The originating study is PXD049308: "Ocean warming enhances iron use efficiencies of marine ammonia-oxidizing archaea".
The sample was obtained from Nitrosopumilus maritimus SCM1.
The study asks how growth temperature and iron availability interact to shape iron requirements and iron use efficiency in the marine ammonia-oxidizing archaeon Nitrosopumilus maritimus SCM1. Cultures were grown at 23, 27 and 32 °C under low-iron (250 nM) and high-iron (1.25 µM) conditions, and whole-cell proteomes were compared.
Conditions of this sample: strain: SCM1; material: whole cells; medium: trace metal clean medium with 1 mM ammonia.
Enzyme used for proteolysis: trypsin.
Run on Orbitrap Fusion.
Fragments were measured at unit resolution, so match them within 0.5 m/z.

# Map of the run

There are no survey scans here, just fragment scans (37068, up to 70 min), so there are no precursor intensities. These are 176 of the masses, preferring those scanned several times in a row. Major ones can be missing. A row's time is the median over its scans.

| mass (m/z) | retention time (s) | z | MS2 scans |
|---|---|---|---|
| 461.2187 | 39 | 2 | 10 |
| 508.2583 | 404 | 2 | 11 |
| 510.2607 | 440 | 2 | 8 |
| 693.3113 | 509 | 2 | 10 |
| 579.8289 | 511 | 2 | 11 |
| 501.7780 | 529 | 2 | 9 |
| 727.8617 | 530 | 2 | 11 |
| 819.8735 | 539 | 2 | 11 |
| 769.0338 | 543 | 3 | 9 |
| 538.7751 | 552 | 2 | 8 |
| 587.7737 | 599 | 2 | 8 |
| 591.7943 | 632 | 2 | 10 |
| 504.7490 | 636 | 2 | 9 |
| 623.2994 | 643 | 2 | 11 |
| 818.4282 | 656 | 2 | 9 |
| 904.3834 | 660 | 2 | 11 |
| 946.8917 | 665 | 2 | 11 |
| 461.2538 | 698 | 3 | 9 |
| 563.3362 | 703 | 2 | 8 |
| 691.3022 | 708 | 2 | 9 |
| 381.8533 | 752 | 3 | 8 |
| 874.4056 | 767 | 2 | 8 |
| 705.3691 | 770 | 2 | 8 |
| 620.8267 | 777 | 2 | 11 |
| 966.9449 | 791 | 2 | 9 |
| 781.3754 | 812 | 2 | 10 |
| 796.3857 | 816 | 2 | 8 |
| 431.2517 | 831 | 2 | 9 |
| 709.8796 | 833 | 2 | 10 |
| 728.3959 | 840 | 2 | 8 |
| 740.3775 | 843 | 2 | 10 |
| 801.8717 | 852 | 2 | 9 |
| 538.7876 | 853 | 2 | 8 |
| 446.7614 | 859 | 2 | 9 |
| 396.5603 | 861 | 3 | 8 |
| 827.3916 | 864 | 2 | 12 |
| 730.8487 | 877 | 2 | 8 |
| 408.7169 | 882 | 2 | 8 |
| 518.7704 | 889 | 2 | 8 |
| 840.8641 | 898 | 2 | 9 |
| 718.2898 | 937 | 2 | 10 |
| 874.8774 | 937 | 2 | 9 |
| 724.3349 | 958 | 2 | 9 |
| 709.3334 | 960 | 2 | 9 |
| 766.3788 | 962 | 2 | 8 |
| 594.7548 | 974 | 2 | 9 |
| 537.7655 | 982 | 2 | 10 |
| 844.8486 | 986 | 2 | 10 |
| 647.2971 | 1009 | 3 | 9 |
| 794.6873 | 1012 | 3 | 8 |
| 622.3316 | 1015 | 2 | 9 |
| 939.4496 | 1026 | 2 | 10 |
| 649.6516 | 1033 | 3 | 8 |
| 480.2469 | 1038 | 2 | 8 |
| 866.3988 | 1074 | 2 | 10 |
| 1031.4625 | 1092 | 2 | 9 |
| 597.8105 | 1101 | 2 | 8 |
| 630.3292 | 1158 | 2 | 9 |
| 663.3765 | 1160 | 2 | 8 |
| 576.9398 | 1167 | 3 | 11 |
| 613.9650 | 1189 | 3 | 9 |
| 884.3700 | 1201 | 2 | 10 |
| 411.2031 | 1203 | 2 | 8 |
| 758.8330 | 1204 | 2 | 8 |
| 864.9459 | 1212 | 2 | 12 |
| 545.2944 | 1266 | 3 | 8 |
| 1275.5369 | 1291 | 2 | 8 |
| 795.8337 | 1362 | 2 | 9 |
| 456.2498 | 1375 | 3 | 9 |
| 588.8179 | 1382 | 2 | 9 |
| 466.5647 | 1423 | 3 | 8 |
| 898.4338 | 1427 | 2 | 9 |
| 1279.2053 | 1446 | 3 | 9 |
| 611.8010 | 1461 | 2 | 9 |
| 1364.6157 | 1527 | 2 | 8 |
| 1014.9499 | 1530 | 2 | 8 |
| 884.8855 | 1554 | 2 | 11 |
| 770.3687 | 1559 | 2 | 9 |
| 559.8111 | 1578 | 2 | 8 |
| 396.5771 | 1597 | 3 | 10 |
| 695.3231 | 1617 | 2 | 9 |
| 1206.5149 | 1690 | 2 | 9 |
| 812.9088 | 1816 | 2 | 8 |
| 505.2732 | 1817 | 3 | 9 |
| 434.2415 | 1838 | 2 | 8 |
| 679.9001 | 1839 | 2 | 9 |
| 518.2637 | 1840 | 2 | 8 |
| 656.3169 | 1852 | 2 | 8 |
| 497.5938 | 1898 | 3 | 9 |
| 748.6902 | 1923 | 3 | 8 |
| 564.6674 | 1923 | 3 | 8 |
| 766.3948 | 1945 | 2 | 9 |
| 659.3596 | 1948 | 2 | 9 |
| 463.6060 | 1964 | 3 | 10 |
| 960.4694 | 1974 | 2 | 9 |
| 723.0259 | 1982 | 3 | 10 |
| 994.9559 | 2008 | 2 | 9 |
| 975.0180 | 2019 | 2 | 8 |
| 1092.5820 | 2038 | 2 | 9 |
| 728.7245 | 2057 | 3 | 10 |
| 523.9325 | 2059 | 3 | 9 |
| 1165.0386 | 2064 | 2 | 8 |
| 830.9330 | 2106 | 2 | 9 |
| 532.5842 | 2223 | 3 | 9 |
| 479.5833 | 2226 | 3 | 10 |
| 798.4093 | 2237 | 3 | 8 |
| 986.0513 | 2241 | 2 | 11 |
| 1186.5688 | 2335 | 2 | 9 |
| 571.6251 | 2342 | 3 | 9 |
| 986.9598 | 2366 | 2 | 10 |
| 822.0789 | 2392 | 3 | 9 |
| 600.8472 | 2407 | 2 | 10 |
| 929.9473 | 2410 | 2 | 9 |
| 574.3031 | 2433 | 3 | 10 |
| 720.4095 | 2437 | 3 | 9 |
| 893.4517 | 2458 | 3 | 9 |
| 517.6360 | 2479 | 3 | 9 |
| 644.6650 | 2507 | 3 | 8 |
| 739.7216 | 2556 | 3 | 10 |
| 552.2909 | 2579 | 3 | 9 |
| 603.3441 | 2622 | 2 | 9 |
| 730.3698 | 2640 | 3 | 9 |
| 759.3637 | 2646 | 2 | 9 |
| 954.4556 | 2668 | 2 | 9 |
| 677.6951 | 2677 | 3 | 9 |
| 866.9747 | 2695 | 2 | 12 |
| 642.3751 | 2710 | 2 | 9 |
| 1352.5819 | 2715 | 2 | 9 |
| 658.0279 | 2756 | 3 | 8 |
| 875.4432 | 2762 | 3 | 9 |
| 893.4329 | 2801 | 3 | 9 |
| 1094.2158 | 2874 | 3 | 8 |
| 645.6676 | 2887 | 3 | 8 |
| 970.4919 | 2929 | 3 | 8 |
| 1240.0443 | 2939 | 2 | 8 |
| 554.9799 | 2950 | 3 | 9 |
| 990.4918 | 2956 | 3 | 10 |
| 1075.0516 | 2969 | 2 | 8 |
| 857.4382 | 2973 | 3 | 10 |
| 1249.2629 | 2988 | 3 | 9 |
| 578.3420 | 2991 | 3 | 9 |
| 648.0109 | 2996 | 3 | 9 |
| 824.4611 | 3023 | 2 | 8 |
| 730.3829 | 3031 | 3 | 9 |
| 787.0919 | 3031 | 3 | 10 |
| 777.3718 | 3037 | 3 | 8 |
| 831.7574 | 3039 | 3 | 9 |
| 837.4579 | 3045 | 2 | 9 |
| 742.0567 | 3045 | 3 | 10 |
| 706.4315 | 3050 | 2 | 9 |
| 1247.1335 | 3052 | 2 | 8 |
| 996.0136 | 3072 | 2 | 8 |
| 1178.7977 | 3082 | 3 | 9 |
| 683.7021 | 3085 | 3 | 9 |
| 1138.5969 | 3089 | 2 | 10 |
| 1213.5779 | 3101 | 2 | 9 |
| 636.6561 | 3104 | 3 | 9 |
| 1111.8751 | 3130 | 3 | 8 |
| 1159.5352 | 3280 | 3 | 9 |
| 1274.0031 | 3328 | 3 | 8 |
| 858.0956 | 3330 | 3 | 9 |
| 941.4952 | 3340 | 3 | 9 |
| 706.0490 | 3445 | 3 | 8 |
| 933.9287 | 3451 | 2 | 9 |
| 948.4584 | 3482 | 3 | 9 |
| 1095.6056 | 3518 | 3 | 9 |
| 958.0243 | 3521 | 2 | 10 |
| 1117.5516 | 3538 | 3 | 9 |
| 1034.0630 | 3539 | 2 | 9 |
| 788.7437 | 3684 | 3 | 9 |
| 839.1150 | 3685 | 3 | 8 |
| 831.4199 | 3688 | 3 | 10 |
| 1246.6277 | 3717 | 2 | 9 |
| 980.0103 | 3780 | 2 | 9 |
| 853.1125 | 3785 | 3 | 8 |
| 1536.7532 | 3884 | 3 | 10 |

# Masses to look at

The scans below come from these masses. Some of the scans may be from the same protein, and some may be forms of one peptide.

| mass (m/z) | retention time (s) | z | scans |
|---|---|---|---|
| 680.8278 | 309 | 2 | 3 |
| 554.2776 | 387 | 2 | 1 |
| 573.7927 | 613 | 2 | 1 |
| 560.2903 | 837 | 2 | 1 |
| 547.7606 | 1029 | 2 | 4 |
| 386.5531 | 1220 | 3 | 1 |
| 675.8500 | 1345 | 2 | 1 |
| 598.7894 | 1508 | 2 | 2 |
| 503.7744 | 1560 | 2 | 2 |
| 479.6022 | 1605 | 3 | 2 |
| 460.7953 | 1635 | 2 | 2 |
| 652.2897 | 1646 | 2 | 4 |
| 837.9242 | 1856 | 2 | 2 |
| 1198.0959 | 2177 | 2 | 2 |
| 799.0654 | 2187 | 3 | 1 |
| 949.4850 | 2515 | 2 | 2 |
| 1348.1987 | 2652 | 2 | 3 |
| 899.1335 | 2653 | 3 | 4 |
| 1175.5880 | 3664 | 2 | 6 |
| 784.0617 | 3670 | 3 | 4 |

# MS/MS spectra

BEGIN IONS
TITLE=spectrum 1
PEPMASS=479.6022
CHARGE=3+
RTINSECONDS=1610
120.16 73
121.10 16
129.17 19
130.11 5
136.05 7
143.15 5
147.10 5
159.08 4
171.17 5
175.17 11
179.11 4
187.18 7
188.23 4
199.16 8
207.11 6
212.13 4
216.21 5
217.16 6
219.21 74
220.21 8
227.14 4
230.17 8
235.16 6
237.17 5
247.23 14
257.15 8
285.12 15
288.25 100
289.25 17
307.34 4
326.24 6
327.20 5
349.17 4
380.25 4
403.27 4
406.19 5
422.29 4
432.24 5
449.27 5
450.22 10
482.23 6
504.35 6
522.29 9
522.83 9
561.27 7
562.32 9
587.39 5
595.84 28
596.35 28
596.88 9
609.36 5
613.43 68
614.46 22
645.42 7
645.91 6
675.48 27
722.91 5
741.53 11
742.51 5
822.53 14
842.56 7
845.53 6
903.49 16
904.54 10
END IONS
Peak identities: y1 at 175.17, y2 at 288.25, y3 at 403.27, y5 at 613.43, y6 at 741.53, y7 at 842.56, y9(2+) at 522.29, y10(2+) at 595.84, y11(2+) at 645.42, b2 at 247.23, b8-18 at 903.49, a2 at 219.21, immonium F at 120.16, y5 isotope at 614.46, y6 isotope at 742.51, b8-18 isotope at 904.54
Potential peptides:
#1 FVFSNTKPIDIR	almost certain

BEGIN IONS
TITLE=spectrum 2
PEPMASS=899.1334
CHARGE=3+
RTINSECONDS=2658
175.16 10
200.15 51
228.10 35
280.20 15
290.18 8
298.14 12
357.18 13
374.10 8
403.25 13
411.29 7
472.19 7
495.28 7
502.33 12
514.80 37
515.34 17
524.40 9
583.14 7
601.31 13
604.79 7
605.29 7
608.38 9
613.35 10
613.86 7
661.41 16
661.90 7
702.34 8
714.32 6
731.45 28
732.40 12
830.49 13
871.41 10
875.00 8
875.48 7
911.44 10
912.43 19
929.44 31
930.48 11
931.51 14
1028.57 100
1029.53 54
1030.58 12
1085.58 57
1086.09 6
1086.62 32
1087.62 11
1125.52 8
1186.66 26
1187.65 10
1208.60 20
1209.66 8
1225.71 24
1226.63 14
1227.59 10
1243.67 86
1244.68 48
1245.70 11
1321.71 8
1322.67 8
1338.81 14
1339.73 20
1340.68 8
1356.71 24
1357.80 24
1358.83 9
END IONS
Peak identities: y1 at 175.16, y2 at 290.18, y3 at 403.25, y4 at 502.33, y6 at 731.45, y7 at 830.49, y8 at 931.51, y9 at 1028.57, y9(2+) at 514.80, y10 at 1085.58, y11 at 1186.66, y12 at 1243.67, y13 at 1356.71, b2 at 228.10, b3 at 357.18, b4 at 472.19, b5 at 601.31, b6 at 714.32, b8 at 929.44, b10 at 1125.52, b12 at 1339.73, y12-18(2+) at 613.35, y17-18(2+) at 875.00, b8-18 at 911.44, b8-17 at 912.43, b11-18 at 1208.60, b12-18 at 1321.71, b12-17 at 1322.67, b12-18(2+) at 661.41, a2 at 200.15, y23-18(2+) or y12-18 at 1225.71, y6 isotope at 732.40, b8 isotope at 930.48, y9 isotope at 1029.53, y11 isotope at 1187.65, y12 isotope at 1244.68, b12 isotope at 1340.68, y13 isotope at 1357.80
Potential peptides:
#1 NIEDELNTPVTIIGTGPTVNDVIDR	almost certain

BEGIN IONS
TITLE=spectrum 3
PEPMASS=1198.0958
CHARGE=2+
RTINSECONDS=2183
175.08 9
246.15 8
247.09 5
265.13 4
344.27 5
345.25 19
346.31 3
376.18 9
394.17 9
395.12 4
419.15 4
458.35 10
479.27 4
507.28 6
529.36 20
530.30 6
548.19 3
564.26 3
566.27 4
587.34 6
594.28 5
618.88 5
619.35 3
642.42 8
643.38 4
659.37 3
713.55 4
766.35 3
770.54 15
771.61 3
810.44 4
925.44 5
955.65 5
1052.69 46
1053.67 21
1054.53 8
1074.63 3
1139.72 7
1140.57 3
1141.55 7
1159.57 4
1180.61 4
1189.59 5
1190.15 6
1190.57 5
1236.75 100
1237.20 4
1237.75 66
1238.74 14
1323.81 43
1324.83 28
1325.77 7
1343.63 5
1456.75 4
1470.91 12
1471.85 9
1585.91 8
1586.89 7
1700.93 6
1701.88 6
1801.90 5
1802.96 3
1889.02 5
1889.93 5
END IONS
Peak identities: y1 at 175.08, y2 at 246.15, y3 at 345.25, y4 at 458.35, y5 at 529.36, y6 at 642.42, y7 at 713.55, y8 at 770.54, y10 at 955.65, y11 at 1052.69, y12 at 1139.72, y13 at 1236.75, y13(2+) at 618.88, y14 at 1323.81, y15 at 1470.91, y16 at 1585.91, y17 at 1700.93, y18 at 1801.90, y19 at 1889.02, b2 at 265.13, b3 at 394.17, b4 at 507.28, b5 at 594.28, b7 at 810.44, b8 at 925.44, b10 at 1159.57, b12 at 1343.63, b3-18 at 376.18, b10-18 at 1141.55, a4 at 479.27, a5 at 566.27, y5 isotope at 530.30, y6 isotope at 643.38, y8 isotope at 771.61, y11 isotope at 1053.67, y12 isotope at 1140.57, y14 isotope at 1324.83, y15 isotope at 1471.85, y16 isotope at 1586.89, y17 isotope at 1701.88, y18 isotope at 1802.96, y19 isotope at 1889.93
Potential peptides:
#1 YTELSTDDFSPSPGQGAIAIVAR	almost certain

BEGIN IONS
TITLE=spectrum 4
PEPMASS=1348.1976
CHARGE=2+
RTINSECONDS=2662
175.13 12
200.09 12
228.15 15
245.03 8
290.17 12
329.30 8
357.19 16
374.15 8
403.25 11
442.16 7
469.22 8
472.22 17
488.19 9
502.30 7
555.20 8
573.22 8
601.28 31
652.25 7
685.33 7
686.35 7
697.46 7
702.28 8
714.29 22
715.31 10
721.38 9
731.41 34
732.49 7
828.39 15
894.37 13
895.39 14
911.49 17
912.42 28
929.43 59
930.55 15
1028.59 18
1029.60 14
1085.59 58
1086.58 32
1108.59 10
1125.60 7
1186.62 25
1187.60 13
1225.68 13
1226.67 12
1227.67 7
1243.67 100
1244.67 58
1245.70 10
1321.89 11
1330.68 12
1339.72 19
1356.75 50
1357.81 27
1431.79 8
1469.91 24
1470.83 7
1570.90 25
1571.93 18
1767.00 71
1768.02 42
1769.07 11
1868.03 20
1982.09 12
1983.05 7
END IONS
Same neutral mass as scan 2, at another charge and at about the same time. Recurring here: scan 2's y3, y4, y6, y9, y10, y11, y12 and y13.
Peak identities: y1 at 175.13, y2 at 290.17, y3 at 403.25, y4 at 502.30, y6 at 731.41, y9 at 1028.59, y10 at 1085.59, y11 at 1186.62, y12 at 1243.67, y13 at 1356.75, y14 at 1469.91, y15 at 1570.90, y17 at 1767.00, y18 at 1868.03, y19 at 1982.09, b2 at 228.15, b3 at 357.19, b4 at 472.22, b5 at 601.28, b6 at 714.29, b7 at 828.39, b8 at 929.43, b10 at 1125.60, b6-17 at 697.46, b8-18 at 911.49, b8-17 at 912.42, b10-17 at 1108.59, a2 at 200.09, a3 at 329.30, a5 at 573.22, a6 at 686.35, y12-18 or y23-18(2+) at 1225.68, b6 isotope at 715.31, y6 isotope at 732.49, b8 isotope at 930.55, y9 isotope at 1029.60, y10 isotope at 1086.58, y11 isotope at 1187.60, y12 isotope at 1244.67, y13 isotope at 1357.81, y14 isotope at 1470.83, y15 isotope at 1571.93, y17 isotope at 1768.02, y19 isotope at 1983.05
Potential peptides:
#1 NIEDELNTPVTIIGTGPTVNDVIDR	almost certain

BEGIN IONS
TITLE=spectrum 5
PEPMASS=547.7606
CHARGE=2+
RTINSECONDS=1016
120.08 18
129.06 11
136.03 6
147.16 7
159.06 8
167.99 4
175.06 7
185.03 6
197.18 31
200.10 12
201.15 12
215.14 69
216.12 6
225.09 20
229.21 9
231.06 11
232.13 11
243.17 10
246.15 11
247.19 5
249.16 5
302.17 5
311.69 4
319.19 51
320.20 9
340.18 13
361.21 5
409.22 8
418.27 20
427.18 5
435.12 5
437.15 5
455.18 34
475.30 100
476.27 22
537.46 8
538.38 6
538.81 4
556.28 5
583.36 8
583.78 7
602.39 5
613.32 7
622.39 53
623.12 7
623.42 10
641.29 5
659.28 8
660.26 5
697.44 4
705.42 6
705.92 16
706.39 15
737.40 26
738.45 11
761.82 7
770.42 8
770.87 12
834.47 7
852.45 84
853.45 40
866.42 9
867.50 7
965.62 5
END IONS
Peak identities: y1 at 175.06, y2 at 232.13, y3 at 319.19, y4 at 418.27, y5 at 475.30, y6 at 622.39, y6(2+) at 311.69, y7 at 737.40, y8 at 852.45, y9 at 965.62, b2 at 243.17, y3-17 at 302.17, y5-18(2+) at 229.21, y8-18 at 834.47, b2-18 at 225.09, b3-18 at 340.18, b4-18 at 455.18, b5-18 at 602.39, b6-18 at 659.28, a2 at 215.14, precursor-18(2+) at 538.81, immonium F at 120.08, y5 isotope at 476.27, b6-18 isotope at 660.26, y7 isotope at 738.45, y8 isotope at 853.45
Potential peptides:
#1 EIDDFGVSGR	almost certain

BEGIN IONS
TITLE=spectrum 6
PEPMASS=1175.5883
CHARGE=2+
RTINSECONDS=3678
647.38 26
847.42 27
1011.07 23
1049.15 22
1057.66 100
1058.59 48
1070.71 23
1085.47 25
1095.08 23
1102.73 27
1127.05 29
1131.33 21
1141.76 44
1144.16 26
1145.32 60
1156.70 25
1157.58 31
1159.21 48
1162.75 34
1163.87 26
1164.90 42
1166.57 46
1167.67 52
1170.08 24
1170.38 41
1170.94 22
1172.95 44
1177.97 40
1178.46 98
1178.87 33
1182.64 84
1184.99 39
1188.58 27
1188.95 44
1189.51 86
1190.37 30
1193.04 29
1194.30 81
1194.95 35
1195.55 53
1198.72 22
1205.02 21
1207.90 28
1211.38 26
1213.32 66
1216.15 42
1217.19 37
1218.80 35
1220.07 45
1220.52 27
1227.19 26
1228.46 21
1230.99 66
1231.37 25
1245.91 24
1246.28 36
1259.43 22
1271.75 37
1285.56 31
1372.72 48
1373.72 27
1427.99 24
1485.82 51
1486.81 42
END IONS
Peak identities: y6 at 647.38, y10 at 1057.66, y11 at 1156.70, y12 at 1271.75, y13 at 1372.72, y14 at 1485.82, b8-18 at 847.42, precursor-18(2+) at 1166.57, y10 isotope at 1058.59, y13 isotope at 1373.72, y14 isotope at 1486.81
Potential peptides:
#1 DFDSLSSIITDVPAEINSAIDK	highly likely

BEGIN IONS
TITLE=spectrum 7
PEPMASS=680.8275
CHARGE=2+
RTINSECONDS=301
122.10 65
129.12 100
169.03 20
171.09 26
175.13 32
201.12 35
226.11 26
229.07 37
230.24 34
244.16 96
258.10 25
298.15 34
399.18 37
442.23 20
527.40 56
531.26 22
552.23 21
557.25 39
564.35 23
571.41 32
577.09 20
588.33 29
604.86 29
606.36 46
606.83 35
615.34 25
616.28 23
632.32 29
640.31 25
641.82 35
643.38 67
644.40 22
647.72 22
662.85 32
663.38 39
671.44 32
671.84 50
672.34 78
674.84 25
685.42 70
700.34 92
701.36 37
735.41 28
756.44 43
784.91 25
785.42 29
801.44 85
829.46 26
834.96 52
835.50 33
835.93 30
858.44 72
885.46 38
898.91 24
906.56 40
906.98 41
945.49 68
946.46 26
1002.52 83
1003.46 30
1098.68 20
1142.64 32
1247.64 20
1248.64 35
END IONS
Peak identities: y1 at 175.13, y6 at 643.38, y7 at 700.34, y8 at 801.44, y9 at 858.44, y10 at 945.49, y11 at 1002.52, y12(2+) at 552.23, y14 at 1247.64, b2 at 171.09, b3 at 258.10, y14-18(2+) at 615.34, precursor-18(2+) at 671.84, y6 isotope at 644.40, y7 isotope at 701.36, y10 isotope at 946.46, y11 isotope at 1003.46
Potential peptides:
#1 IGSTGSGTGPANADR	almost certain

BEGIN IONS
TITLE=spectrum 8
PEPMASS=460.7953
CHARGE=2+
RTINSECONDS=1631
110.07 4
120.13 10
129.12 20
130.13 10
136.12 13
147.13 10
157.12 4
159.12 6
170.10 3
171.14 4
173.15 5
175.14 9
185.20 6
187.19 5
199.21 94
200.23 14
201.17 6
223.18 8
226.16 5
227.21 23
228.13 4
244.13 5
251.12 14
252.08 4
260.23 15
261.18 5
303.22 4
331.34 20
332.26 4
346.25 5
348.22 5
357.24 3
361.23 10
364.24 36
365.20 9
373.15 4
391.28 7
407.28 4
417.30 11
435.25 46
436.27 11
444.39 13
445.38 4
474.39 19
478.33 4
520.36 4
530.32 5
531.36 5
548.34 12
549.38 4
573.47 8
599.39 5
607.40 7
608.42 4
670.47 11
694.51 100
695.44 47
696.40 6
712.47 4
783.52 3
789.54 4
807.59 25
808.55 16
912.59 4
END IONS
Peak identities: y1 at 147.13, y2 at 260.23, y3 at 331.34, y4 at 444.39, y5 at 607.40, y6 at 694.51, y7 at 807.59, b2 at 227.21, y1-18 at 129.12, y7-18 at 789.54, a2 at 199.21, immonium Y at 136.12, y4 isotope at 445.38, y6 isotope at 695.44, y7 isotope at 808.55
Potential peptides:
#1 IISYLAIK	almost certain

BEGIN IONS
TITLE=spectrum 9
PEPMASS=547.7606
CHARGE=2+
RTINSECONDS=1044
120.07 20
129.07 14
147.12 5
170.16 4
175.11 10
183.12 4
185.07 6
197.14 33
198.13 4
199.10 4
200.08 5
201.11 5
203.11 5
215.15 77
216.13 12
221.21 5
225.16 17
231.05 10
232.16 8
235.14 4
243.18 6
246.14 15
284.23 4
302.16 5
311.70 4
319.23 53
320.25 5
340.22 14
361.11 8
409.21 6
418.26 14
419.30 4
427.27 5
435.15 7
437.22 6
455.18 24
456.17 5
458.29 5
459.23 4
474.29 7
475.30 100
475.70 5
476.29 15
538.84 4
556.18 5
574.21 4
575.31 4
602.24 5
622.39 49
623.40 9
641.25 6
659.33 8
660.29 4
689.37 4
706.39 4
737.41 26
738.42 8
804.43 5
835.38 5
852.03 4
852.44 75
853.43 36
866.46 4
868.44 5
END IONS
Same precursor as scan 5 and at about the same time. Shared peaks include that scan's y2, y3, y4, y5, y6, y6(2+), y7 and y8.
Peak identities: y1 at 175.11, y2 at 232.16, y3 at 319.23, y4 at 418.26, y5 at 475.30, y6 at 622.39, y6(2+) at 311.70, y7 at 737.41, y8 at 852.44, b2 at 243.18, y3-17 at 302.16, y5-17 at 458.29, b2-18 at 225.16, b3-18 at 340.22, b4-18 at 455.18, b5-18 at 602.24, b6-18 at 659.33, a2 at 215.15, precursor-18(2+) at 538.84, immonium F at 120.07, y4 isotope at 419.30, b4-18 isotope at 456.17, y6 isotope at 623.40, b6-18 isotope at 660.29, y7 isotope at 738.42, y8 isotope at 853.43
Potential peptides:
#1 EIDDFGVSGR	almost certain

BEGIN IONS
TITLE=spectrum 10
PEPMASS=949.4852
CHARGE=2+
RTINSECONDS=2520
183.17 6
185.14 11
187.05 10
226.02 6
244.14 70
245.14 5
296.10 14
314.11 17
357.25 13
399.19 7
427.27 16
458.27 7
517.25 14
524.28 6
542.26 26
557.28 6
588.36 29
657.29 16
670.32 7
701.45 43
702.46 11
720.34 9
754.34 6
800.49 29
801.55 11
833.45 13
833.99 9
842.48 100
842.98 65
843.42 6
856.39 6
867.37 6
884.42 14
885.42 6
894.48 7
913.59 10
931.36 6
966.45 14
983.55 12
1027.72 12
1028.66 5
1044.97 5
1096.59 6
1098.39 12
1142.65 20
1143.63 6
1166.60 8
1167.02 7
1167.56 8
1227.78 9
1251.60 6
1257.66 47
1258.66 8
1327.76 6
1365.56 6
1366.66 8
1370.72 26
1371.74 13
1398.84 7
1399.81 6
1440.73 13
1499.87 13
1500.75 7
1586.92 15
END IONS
Peak identities: y2 at 244.14, y3 at 357.25, y4 at 517.25, y5 at 588.36, y6 at 701.45, y7 at 800.49, y8 at 913.59, y9 at 1027.72, y10 at 1142.65, y11 at 1257.66, y12 at 1370.72, y13 at 1499.87, y14 at 1586.92, y15(2+) at 842.48, b4 at 399.19, b10 at 1098.39, y15-18(2+) at 833.45, a2 at 187.05, y6 isotope at 702.46, y7 isotope at 801.55, y9 isotope at 1028.66, y10 isotope at 1143.63, y11 isotope at 1258.66, y12 isotope at 1371.74, y13 isotope at 1500.75
Potential peptides:
#1 DVPSELDDNLVLAC(+57.02)IPK	almost certain

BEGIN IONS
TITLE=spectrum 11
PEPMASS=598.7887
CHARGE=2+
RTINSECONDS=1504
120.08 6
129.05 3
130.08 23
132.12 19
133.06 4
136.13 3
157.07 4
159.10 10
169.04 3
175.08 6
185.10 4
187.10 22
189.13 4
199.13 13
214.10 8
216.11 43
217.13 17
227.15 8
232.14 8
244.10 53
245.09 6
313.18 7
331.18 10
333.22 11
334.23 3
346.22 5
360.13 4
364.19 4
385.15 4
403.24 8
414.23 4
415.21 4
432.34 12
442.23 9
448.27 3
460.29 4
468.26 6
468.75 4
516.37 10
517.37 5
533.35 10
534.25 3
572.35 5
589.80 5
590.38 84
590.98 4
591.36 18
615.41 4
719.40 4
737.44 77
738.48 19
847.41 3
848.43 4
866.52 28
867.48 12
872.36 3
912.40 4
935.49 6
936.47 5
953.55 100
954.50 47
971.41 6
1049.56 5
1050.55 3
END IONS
Peak identities: y1 at 175.08, y2 at 232.14, y3 at 333.22, y4 at 432.34, y5 at 533.35, y6 at 590.38, y7 at 737.44, y8 at 866.52, y9 at 953.55, b2 at 244.10, b3 at 331.18, b4 at 460.29, y1-18 at 157.07, y2-18 at 214.10, y4-18 at 414.23, y5-17 at 516.37, y6-18 at 572.35, y7-18 at 719.40, y8-18 at 848.43, y9-18 at 935.49, b3-18 at 313.18, b4-18 at 442.23, a2 at 216.11, precursor-18(2+) at 589.80, immonium F at 120.08, immonium W at 159.10, y5-17 isotope at 517.37, y5 isotope at 534.25, y7 isotope at 738.48, y8 isotope at 867.48, y9 isotope at 954.50
Potential peptides:
#1 GWSEFGTVTGR	almost certain

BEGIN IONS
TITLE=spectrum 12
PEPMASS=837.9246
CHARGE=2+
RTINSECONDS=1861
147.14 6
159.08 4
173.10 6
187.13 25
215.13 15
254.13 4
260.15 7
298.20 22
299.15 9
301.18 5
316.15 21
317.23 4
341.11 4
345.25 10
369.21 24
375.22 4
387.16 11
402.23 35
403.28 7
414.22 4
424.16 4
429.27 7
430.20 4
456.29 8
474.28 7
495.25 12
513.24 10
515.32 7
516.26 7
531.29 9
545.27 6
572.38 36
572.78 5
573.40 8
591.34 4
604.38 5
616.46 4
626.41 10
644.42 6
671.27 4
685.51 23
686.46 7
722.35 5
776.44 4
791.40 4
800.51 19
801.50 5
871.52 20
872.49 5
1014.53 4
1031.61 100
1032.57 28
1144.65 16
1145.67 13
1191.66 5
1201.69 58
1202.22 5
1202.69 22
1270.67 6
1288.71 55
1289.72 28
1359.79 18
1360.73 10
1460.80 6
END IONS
Peak identities: y1 at 147.14, y3 at 345.25, y4 at 402.23, y5 at 515.32, y6 at 572.38, y7 at 685.51, y8 at 800.51, y9 at 871.52, y10 at 1031.61, y11 at 1144.65, y11(2+) at 572.78, y12 at 1201.69, y13 at 1288.71, y14 at 1359.79, y15 at 1460.80, b2 at 215.13, b3 at 316.15, b4 at 387.16, b5 at 474.28, b6 at 531.29, b7 at 644.42, y10-17 at 1014.53, y13-18 at 1270.67, b3-18 at 298.20, b4-18 at 369.21, b5-18 at 456.29, b6-18 at 513.24, b7-18 at 626.41, a2 at 187.13, a7 at 616.46, a8 at 776.44, y4 isotope at 403.28, y7 isotope at 686.46, y8 isotope at 801.50, y9 isotope at 872.49, y10 isotope at 1032.57, y11 isotope at 1145.67, y13 isotope at 1289.72, y14 isotope at 1360.73
Potential peptides:
#1 DVTASGIC(+57.02)ADIGLGPTK	almost certain

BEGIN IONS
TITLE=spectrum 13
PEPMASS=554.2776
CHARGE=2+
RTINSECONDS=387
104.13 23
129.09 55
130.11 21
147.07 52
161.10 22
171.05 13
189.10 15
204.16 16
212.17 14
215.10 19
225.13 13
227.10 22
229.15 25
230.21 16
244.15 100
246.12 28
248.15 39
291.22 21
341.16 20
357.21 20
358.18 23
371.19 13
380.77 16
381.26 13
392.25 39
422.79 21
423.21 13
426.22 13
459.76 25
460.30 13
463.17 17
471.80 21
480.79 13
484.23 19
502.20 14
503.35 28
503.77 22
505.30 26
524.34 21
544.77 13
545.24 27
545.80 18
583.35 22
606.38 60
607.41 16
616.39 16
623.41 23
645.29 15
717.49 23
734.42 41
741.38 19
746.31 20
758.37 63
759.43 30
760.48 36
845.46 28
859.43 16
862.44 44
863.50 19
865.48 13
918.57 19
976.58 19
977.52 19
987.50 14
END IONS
Peak identities: y1 at 147.07, y2 at 204.16, y3 at 291.22, y4 at 392.25, y5 at 505.30, y6 at 606.38, y7 at 734.42, y8 at 862.44, y9 at 976.58, b2 at 246.12, b4 at 502.20, y1-18 at 129.09, y8-17 at 845.46, b2-17 at 229.15, b3-17 at 357.21, b4-18 at 484.23, precursor-18(2+) at 545.24, y6 isotope at 607.41, y8 isotope at 863.50
Potential peptides:
#1 MNQQTLTSGK	almost certain

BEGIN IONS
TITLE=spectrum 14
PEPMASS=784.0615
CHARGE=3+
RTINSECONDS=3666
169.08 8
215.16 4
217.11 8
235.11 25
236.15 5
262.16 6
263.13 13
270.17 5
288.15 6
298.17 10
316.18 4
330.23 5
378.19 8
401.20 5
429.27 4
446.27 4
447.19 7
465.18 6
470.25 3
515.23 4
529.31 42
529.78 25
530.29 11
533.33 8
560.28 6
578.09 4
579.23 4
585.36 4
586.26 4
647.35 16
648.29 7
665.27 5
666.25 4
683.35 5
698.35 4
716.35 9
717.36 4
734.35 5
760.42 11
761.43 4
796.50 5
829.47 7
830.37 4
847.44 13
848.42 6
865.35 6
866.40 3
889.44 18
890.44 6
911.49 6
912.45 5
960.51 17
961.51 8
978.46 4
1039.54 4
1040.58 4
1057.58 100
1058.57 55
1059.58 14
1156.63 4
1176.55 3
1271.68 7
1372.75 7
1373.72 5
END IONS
The same neutral mass as scan 6, at another charge and at about the same time. Recurring here: scan 6's y6, y10, y11, y12 and y13.
Peak identities: y2 at 262.16, y4 at 446.27, y5 at 533.33, y6 at 647.35, y7 at 760.42, y8 at 889.44, y9 at 960.51, y10 at 1057.58, y10(2+) at 529.31, y11 at 1156.63, y12 at 1271.68, y13 at 1372.75, b2 at 263.13, b3 at 378.19, b4 at 465.18, b6 at 665.27, b8 at 865.35, b9 at 978.46, y4-17 at 429.27, y5-18 at 515.23, y10-18 at 1039.54, y10-17 at 1040.58, b4-18 at 447.19, b5-18 at 560.28, b8-18 at 847.44, b11-18 at 1176.55, a2 at 235.11, y6 isotope at 648.29, y7 isotope at 761.43, b8-18 isotope at 848.42, b8 isotope at 866.40, y8 isotope at 890.44, y9 isotope at 961.51, y10 isotope at 1058.57, y13 isotope at 1373.72
Potential peptides:
#1 DFDSLSSIITDVPAEINSAIDK	almost certain

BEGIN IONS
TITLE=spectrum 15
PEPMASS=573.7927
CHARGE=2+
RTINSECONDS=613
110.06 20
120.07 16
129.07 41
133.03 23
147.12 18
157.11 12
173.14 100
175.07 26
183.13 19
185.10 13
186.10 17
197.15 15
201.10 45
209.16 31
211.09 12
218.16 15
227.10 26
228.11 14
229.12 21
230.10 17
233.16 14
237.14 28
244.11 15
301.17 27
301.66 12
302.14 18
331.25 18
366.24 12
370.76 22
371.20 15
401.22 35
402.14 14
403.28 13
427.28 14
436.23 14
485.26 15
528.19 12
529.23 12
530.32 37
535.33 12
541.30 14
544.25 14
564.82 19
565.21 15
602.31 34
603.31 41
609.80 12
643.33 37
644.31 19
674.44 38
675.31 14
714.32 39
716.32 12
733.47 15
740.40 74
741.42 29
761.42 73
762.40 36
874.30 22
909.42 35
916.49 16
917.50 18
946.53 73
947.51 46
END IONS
Peak identities: y1 at 175.07, y5 at 603.31, y6 at 674.44, y7 at 761.42, y9 at 946.53, y10(2+) at 530.32, b2 at 201.10, b6 at 544.25, y1-18 at 157.11, b2-18 at 183.13, a2 at 173.14, precursor-18(2+) at 564.82, y6 isotope at 675.31, y7 isotope at 762.40, y9 isotope at 947.51
Potential peptides:
#1 SLGQSAGEELR	almost certain

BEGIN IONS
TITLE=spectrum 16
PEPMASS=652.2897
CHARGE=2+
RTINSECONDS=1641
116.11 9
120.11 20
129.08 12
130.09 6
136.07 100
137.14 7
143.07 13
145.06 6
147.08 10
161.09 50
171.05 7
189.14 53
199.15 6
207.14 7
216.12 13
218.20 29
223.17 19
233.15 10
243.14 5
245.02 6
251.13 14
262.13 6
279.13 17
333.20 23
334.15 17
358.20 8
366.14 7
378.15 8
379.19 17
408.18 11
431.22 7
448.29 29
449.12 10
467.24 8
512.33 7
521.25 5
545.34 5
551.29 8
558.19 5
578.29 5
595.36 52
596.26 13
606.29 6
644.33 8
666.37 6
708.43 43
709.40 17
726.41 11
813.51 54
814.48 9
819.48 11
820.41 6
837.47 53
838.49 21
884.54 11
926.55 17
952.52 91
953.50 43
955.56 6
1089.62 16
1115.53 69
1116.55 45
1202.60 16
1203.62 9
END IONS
Peak identities: y1 at 147.08, y2 at 218.20, y3 at 333.20, y4 at 448.29, y5 at 595.36, y6 at 708.43, y7 at 837.47, y8 at 952.52, y9 at 1115.53, y10 at 1202.60, b2 at 189.14, b4 at 467.24, b6 at 709.40, y1-18 at 129.08, y4-17 at 431.22, y7-18 at 819.48, b2-18 at 171.05, a2 at 161.09, immonium F at 120.11, immonium Y at 136.07, y4 isotope at 449.12, y7 isotope at 838.49, y8 isotope at 953.50, y9 isotope at 1116.55, y10 isotope at 1203.62
Potential peptides:
#1 TSYDELFDDAK	almost certain

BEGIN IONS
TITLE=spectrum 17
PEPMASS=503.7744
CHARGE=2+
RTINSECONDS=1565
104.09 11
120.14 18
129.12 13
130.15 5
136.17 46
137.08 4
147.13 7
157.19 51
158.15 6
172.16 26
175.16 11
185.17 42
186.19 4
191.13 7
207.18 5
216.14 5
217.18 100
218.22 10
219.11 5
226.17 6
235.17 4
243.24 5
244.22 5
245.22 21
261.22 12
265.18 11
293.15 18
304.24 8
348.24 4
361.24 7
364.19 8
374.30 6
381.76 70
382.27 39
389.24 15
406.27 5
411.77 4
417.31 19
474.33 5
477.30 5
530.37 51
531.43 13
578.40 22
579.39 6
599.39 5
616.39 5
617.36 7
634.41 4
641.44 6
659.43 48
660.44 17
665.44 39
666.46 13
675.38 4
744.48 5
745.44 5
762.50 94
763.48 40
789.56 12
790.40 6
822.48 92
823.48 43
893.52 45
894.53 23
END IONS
Peak identities: y1 at 147.13, y2 at 261.22, y3 at 374.30, y5 at 578.40, y6 at 665.44, y7 at 762.50, y7(2+) at 381.76, b2 at 245.22, y1-18 at 129.12, y2-18 at 243.24, y2-17 at 244.22, y7-18 at 744.48, a2 at 217.18, immonium F at 120.14, y5 isotope at 579.39, y6 isotope at 666.46, y7 isotope at 763.48
Potential peptides:
#1 MLPSGFLNK	almost certain

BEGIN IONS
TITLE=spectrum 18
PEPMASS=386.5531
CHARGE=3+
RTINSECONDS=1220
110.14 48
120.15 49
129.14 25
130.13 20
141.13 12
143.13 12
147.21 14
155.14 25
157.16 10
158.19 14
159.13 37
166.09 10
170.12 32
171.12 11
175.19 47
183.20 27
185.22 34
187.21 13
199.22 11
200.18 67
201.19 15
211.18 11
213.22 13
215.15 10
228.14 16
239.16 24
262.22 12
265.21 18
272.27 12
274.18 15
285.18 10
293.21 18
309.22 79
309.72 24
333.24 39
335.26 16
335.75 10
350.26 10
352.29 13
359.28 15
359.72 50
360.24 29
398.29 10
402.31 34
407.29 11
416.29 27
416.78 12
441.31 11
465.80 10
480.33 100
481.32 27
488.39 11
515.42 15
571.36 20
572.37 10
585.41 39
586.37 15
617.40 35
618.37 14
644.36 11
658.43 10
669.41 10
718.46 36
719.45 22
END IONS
Peak identities: y1 at 175.19, y3 at 333.24, y4 at 480.33, y5 at 617.40, y5(2+) at 309.22, y6 at 718.46, y6(2+) at 359.72, y7(2+) at 416.29, y8(2+) at 465.80, y1-18 at 157.16, y1-17 at 158.19, b2-17 at 211.18, a2 at 200.18, b2 or y2-18 at 228.14, immonium H at 110.14, immonium F at 120.15, y4 isotope at 481.32, y5 isotope at 618.37, y6 isotope at 719.45
Potential peptides:
#1 NLVLTHFSAR	almost certain

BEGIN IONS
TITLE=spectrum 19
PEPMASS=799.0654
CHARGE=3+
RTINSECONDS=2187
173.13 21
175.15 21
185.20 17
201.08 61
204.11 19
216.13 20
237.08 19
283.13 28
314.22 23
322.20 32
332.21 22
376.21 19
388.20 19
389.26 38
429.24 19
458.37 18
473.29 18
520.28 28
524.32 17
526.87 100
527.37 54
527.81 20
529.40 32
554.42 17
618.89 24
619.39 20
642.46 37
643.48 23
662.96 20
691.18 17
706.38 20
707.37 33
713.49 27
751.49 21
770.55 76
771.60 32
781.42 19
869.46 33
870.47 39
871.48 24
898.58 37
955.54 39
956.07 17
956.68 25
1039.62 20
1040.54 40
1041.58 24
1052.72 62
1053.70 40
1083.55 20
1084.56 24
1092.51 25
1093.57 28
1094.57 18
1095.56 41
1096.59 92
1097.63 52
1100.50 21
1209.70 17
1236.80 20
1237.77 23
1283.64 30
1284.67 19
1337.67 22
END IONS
The same neutral mass as scan 3, at another charge and at about the same time. The peaks in common include that scan's y5, y6, y7, y8, y10, y11, y13 and y13(2+).
Peak identities: y1 at 175.15, y3(2+) at 173.13, y4 at 458.37, y5 at 529.40, y6 at 642.46, y7 at 713.49, y8 at 770.55, y9 at 898.58, y10 at 955.54, y11 at 1052.72, y11(2+) at 526.87, y13 at 1236.80, y13(2+) at 618.89, b3-18 at 376.21, a2 at 237.08, y8 isotope at 771.60, y11 isotope at 1053.70
Potential peptides:
#1 YTELSTDDFSPSPGQGAIAIVAR	almost certain

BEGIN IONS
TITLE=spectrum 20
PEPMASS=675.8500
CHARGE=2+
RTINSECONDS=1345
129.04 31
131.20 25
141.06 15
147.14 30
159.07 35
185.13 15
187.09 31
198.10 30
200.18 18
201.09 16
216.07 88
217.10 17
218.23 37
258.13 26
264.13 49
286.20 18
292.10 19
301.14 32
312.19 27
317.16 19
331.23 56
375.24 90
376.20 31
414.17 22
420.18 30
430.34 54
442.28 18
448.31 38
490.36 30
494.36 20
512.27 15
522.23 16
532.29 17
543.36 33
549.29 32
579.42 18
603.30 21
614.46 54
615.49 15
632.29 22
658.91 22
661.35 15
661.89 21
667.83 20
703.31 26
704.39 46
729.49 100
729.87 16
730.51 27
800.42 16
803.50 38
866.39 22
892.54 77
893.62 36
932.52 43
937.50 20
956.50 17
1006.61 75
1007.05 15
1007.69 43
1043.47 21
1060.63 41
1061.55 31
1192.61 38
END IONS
Peak identities: y1 at 147.14, y2 at 218.23, y3 at 331.23, y4 at 430.34, y5 at 543.36, y6 at 614.46, y7 at 729.49, y8 at 892.54, y9 at 1006.61, y11 at 1192.61, b2 at 159.07, b3 at 216.07, y1-18 at 129.04, y2-18 at 200.18, b2-18 at 141.06, b3-18 at 198.10, b5-17 at 442.28, a2 at 131.20, a4 at 317.16, y6 isotope at 615.49, y8 isotope at 893.62
Potential peptides:
#1 ASGENYDAIVLAK	almost certain

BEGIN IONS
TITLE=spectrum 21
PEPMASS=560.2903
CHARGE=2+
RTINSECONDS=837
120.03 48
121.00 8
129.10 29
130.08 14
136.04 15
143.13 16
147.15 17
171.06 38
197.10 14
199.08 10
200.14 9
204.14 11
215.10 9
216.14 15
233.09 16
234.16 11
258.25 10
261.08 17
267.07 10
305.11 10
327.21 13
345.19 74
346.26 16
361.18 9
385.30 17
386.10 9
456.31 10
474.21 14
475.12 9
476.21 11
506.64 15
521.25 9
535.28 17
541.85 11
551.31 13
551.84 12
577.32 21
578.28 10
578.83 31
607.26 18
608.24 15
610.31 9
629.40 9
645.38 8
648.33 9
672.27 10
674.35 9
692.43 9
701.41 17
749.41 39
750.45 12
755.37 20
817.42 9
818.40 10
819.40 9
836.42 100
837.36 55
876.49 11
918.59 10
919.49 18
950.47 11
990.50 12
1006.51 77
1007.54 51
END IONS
Peak identities: y1 at 147.15, y3 at 345.19, y4 at 476.21, y5 at 577.32, y6 at 692.43, y7 at 749.41, y8 at 836.42, y10 at 1006.51, b2 at 171.06, y1-18 at 129.10, y3-18 at 327.21, y6-18 at 674.35, y8-18 at 818.40, a2 at 143.13, precursor-18(2+) at 551.31, y5 isotope at 578.28, y7 isotope at 750.45, y8 isotope at 837.36, y10 isotope at 1007.54
Potential peptides:
#1 IGISGDTMPTK	almost certain

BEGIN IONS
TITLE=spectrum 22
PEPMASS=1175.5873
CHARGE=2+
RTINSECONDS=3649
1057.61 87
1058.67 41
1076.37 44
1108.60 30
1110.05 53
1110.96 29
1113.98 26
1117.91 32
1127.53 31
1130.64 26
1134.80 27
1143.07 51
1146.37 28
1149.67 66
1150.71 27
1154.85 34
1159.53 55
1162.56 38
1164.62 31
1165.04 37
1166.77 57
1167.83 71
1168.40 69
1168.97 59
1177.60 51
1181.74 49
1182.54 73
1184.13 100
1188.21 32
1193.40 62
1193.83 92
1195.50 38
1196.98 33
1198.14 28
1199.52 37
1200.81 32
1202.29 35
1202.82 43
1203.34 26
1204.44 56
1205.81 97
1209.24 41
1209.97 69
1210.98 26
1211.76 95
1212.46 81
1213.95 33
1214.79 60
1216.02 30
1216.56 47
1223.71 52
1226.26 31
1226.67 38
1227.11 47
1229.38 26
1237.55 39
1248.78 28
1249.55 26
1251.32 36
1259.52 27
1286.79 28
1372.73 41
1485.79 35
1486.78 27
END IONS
The same precursor as scan 6 and at about the same time. Recurring here: that scan's y10, y13 and y14.
Peak identities: y10 at 1057.61, y13 at 1372.73, y14 at 1485.79, precursor-18(2+) at 1166.77, y10 isotope at 1058.67, y14 isotope at 1486.78
Potential peptides:
#1 DFDSLSSIITDVPAEINSAIDK	about even

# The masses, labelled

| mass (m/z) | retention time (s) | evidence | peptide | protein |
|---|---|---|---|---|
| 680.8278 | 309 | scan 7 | IGSTGSGTGPANADR | purA |
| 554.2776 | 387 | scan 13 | MNQQTLTSGK | Uncharacterized protein (A9A1G3) |
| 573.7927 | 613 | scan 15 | SLGQSAGEELR | hemC |
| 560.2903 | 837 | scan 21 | IGISGDTMPTK | rnz |
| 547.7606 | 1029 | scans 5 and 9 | EIDDFGVSGR | purA |
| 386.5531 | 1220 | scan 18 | NLVLTHFSAR | rnz |
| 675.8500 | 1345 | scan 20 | ASGENYDAIVLAK | hemC |
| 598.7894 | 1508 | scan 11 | GWSEFGTVTGR | purA |
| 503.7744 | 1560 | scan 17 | MLPSGFLNK | purA |
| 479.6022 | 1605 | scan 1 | FVFSNTKPIDIR | Uncharacterized protein (A9A1G3) |
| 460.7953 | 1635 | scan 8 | IISYLAIK | purA |
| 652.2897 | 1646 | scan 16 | TSYDELFDDAK | purA |
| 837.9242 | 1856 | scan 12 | DVTASGIC(+57.02)ADIGLGPTK | purA |
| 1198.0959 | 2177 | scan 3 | YTELSTDDFSPSPGQGAIAIVAR | hemC |
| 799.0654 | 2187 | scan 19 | YTELSTDDFSPSPGQGAIAIVAR | hemC |
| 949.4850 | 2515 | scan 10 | DVPSELDDNLVLAC(+57.02)IPK | hemC |
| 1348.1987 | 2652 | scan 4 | NIEDELNTPVTIIGTGPTVNDVIDR | purA |
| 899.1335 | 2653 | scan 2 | NIEDELNTPVTIIGTGPTVNDVIDR | purA |
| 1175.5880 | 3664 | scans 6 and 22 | DFDSLSSIITDVPAEINSAIDK | purA |
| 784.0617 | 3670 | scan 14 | DFDSLSSIITDVPAEINSAIDK | purA |

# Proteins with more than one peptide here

- Scans 1 and 13: 2 peptides of Uncharacterized protein (Nmar_1246, A9A1G3). These scans cover residues 1-10 and 45-56 of its 171 residues.
- Scans 2, 4, 5, 6, 7, 8, 9, 11, 12, 14, 16 and 17: 9 peptides of Adenylosuccinate synthetase (purA, A9A3Q4). These scans cover residues 19-26, 56-64, 84-93, 120-134, 144-165, 193-209, 242-252, 292-302 and 307-331 of its 333 residues. Scan 22 may belong here too.
- Scans 3, 10, 15, 19 and 20: 4 peptides of Probable porphobilinogen deaminase (hemC, A9A1A1). These scans cover residues 80-96, 155-167, 179-201 and 280-290 of its 311 residues.
- Scans 18 and 21: 2 peptides of Ribonuclease Z (rnz, A9A3X2). These scans cover residues 202-212 and 260-269 of its 299 residues.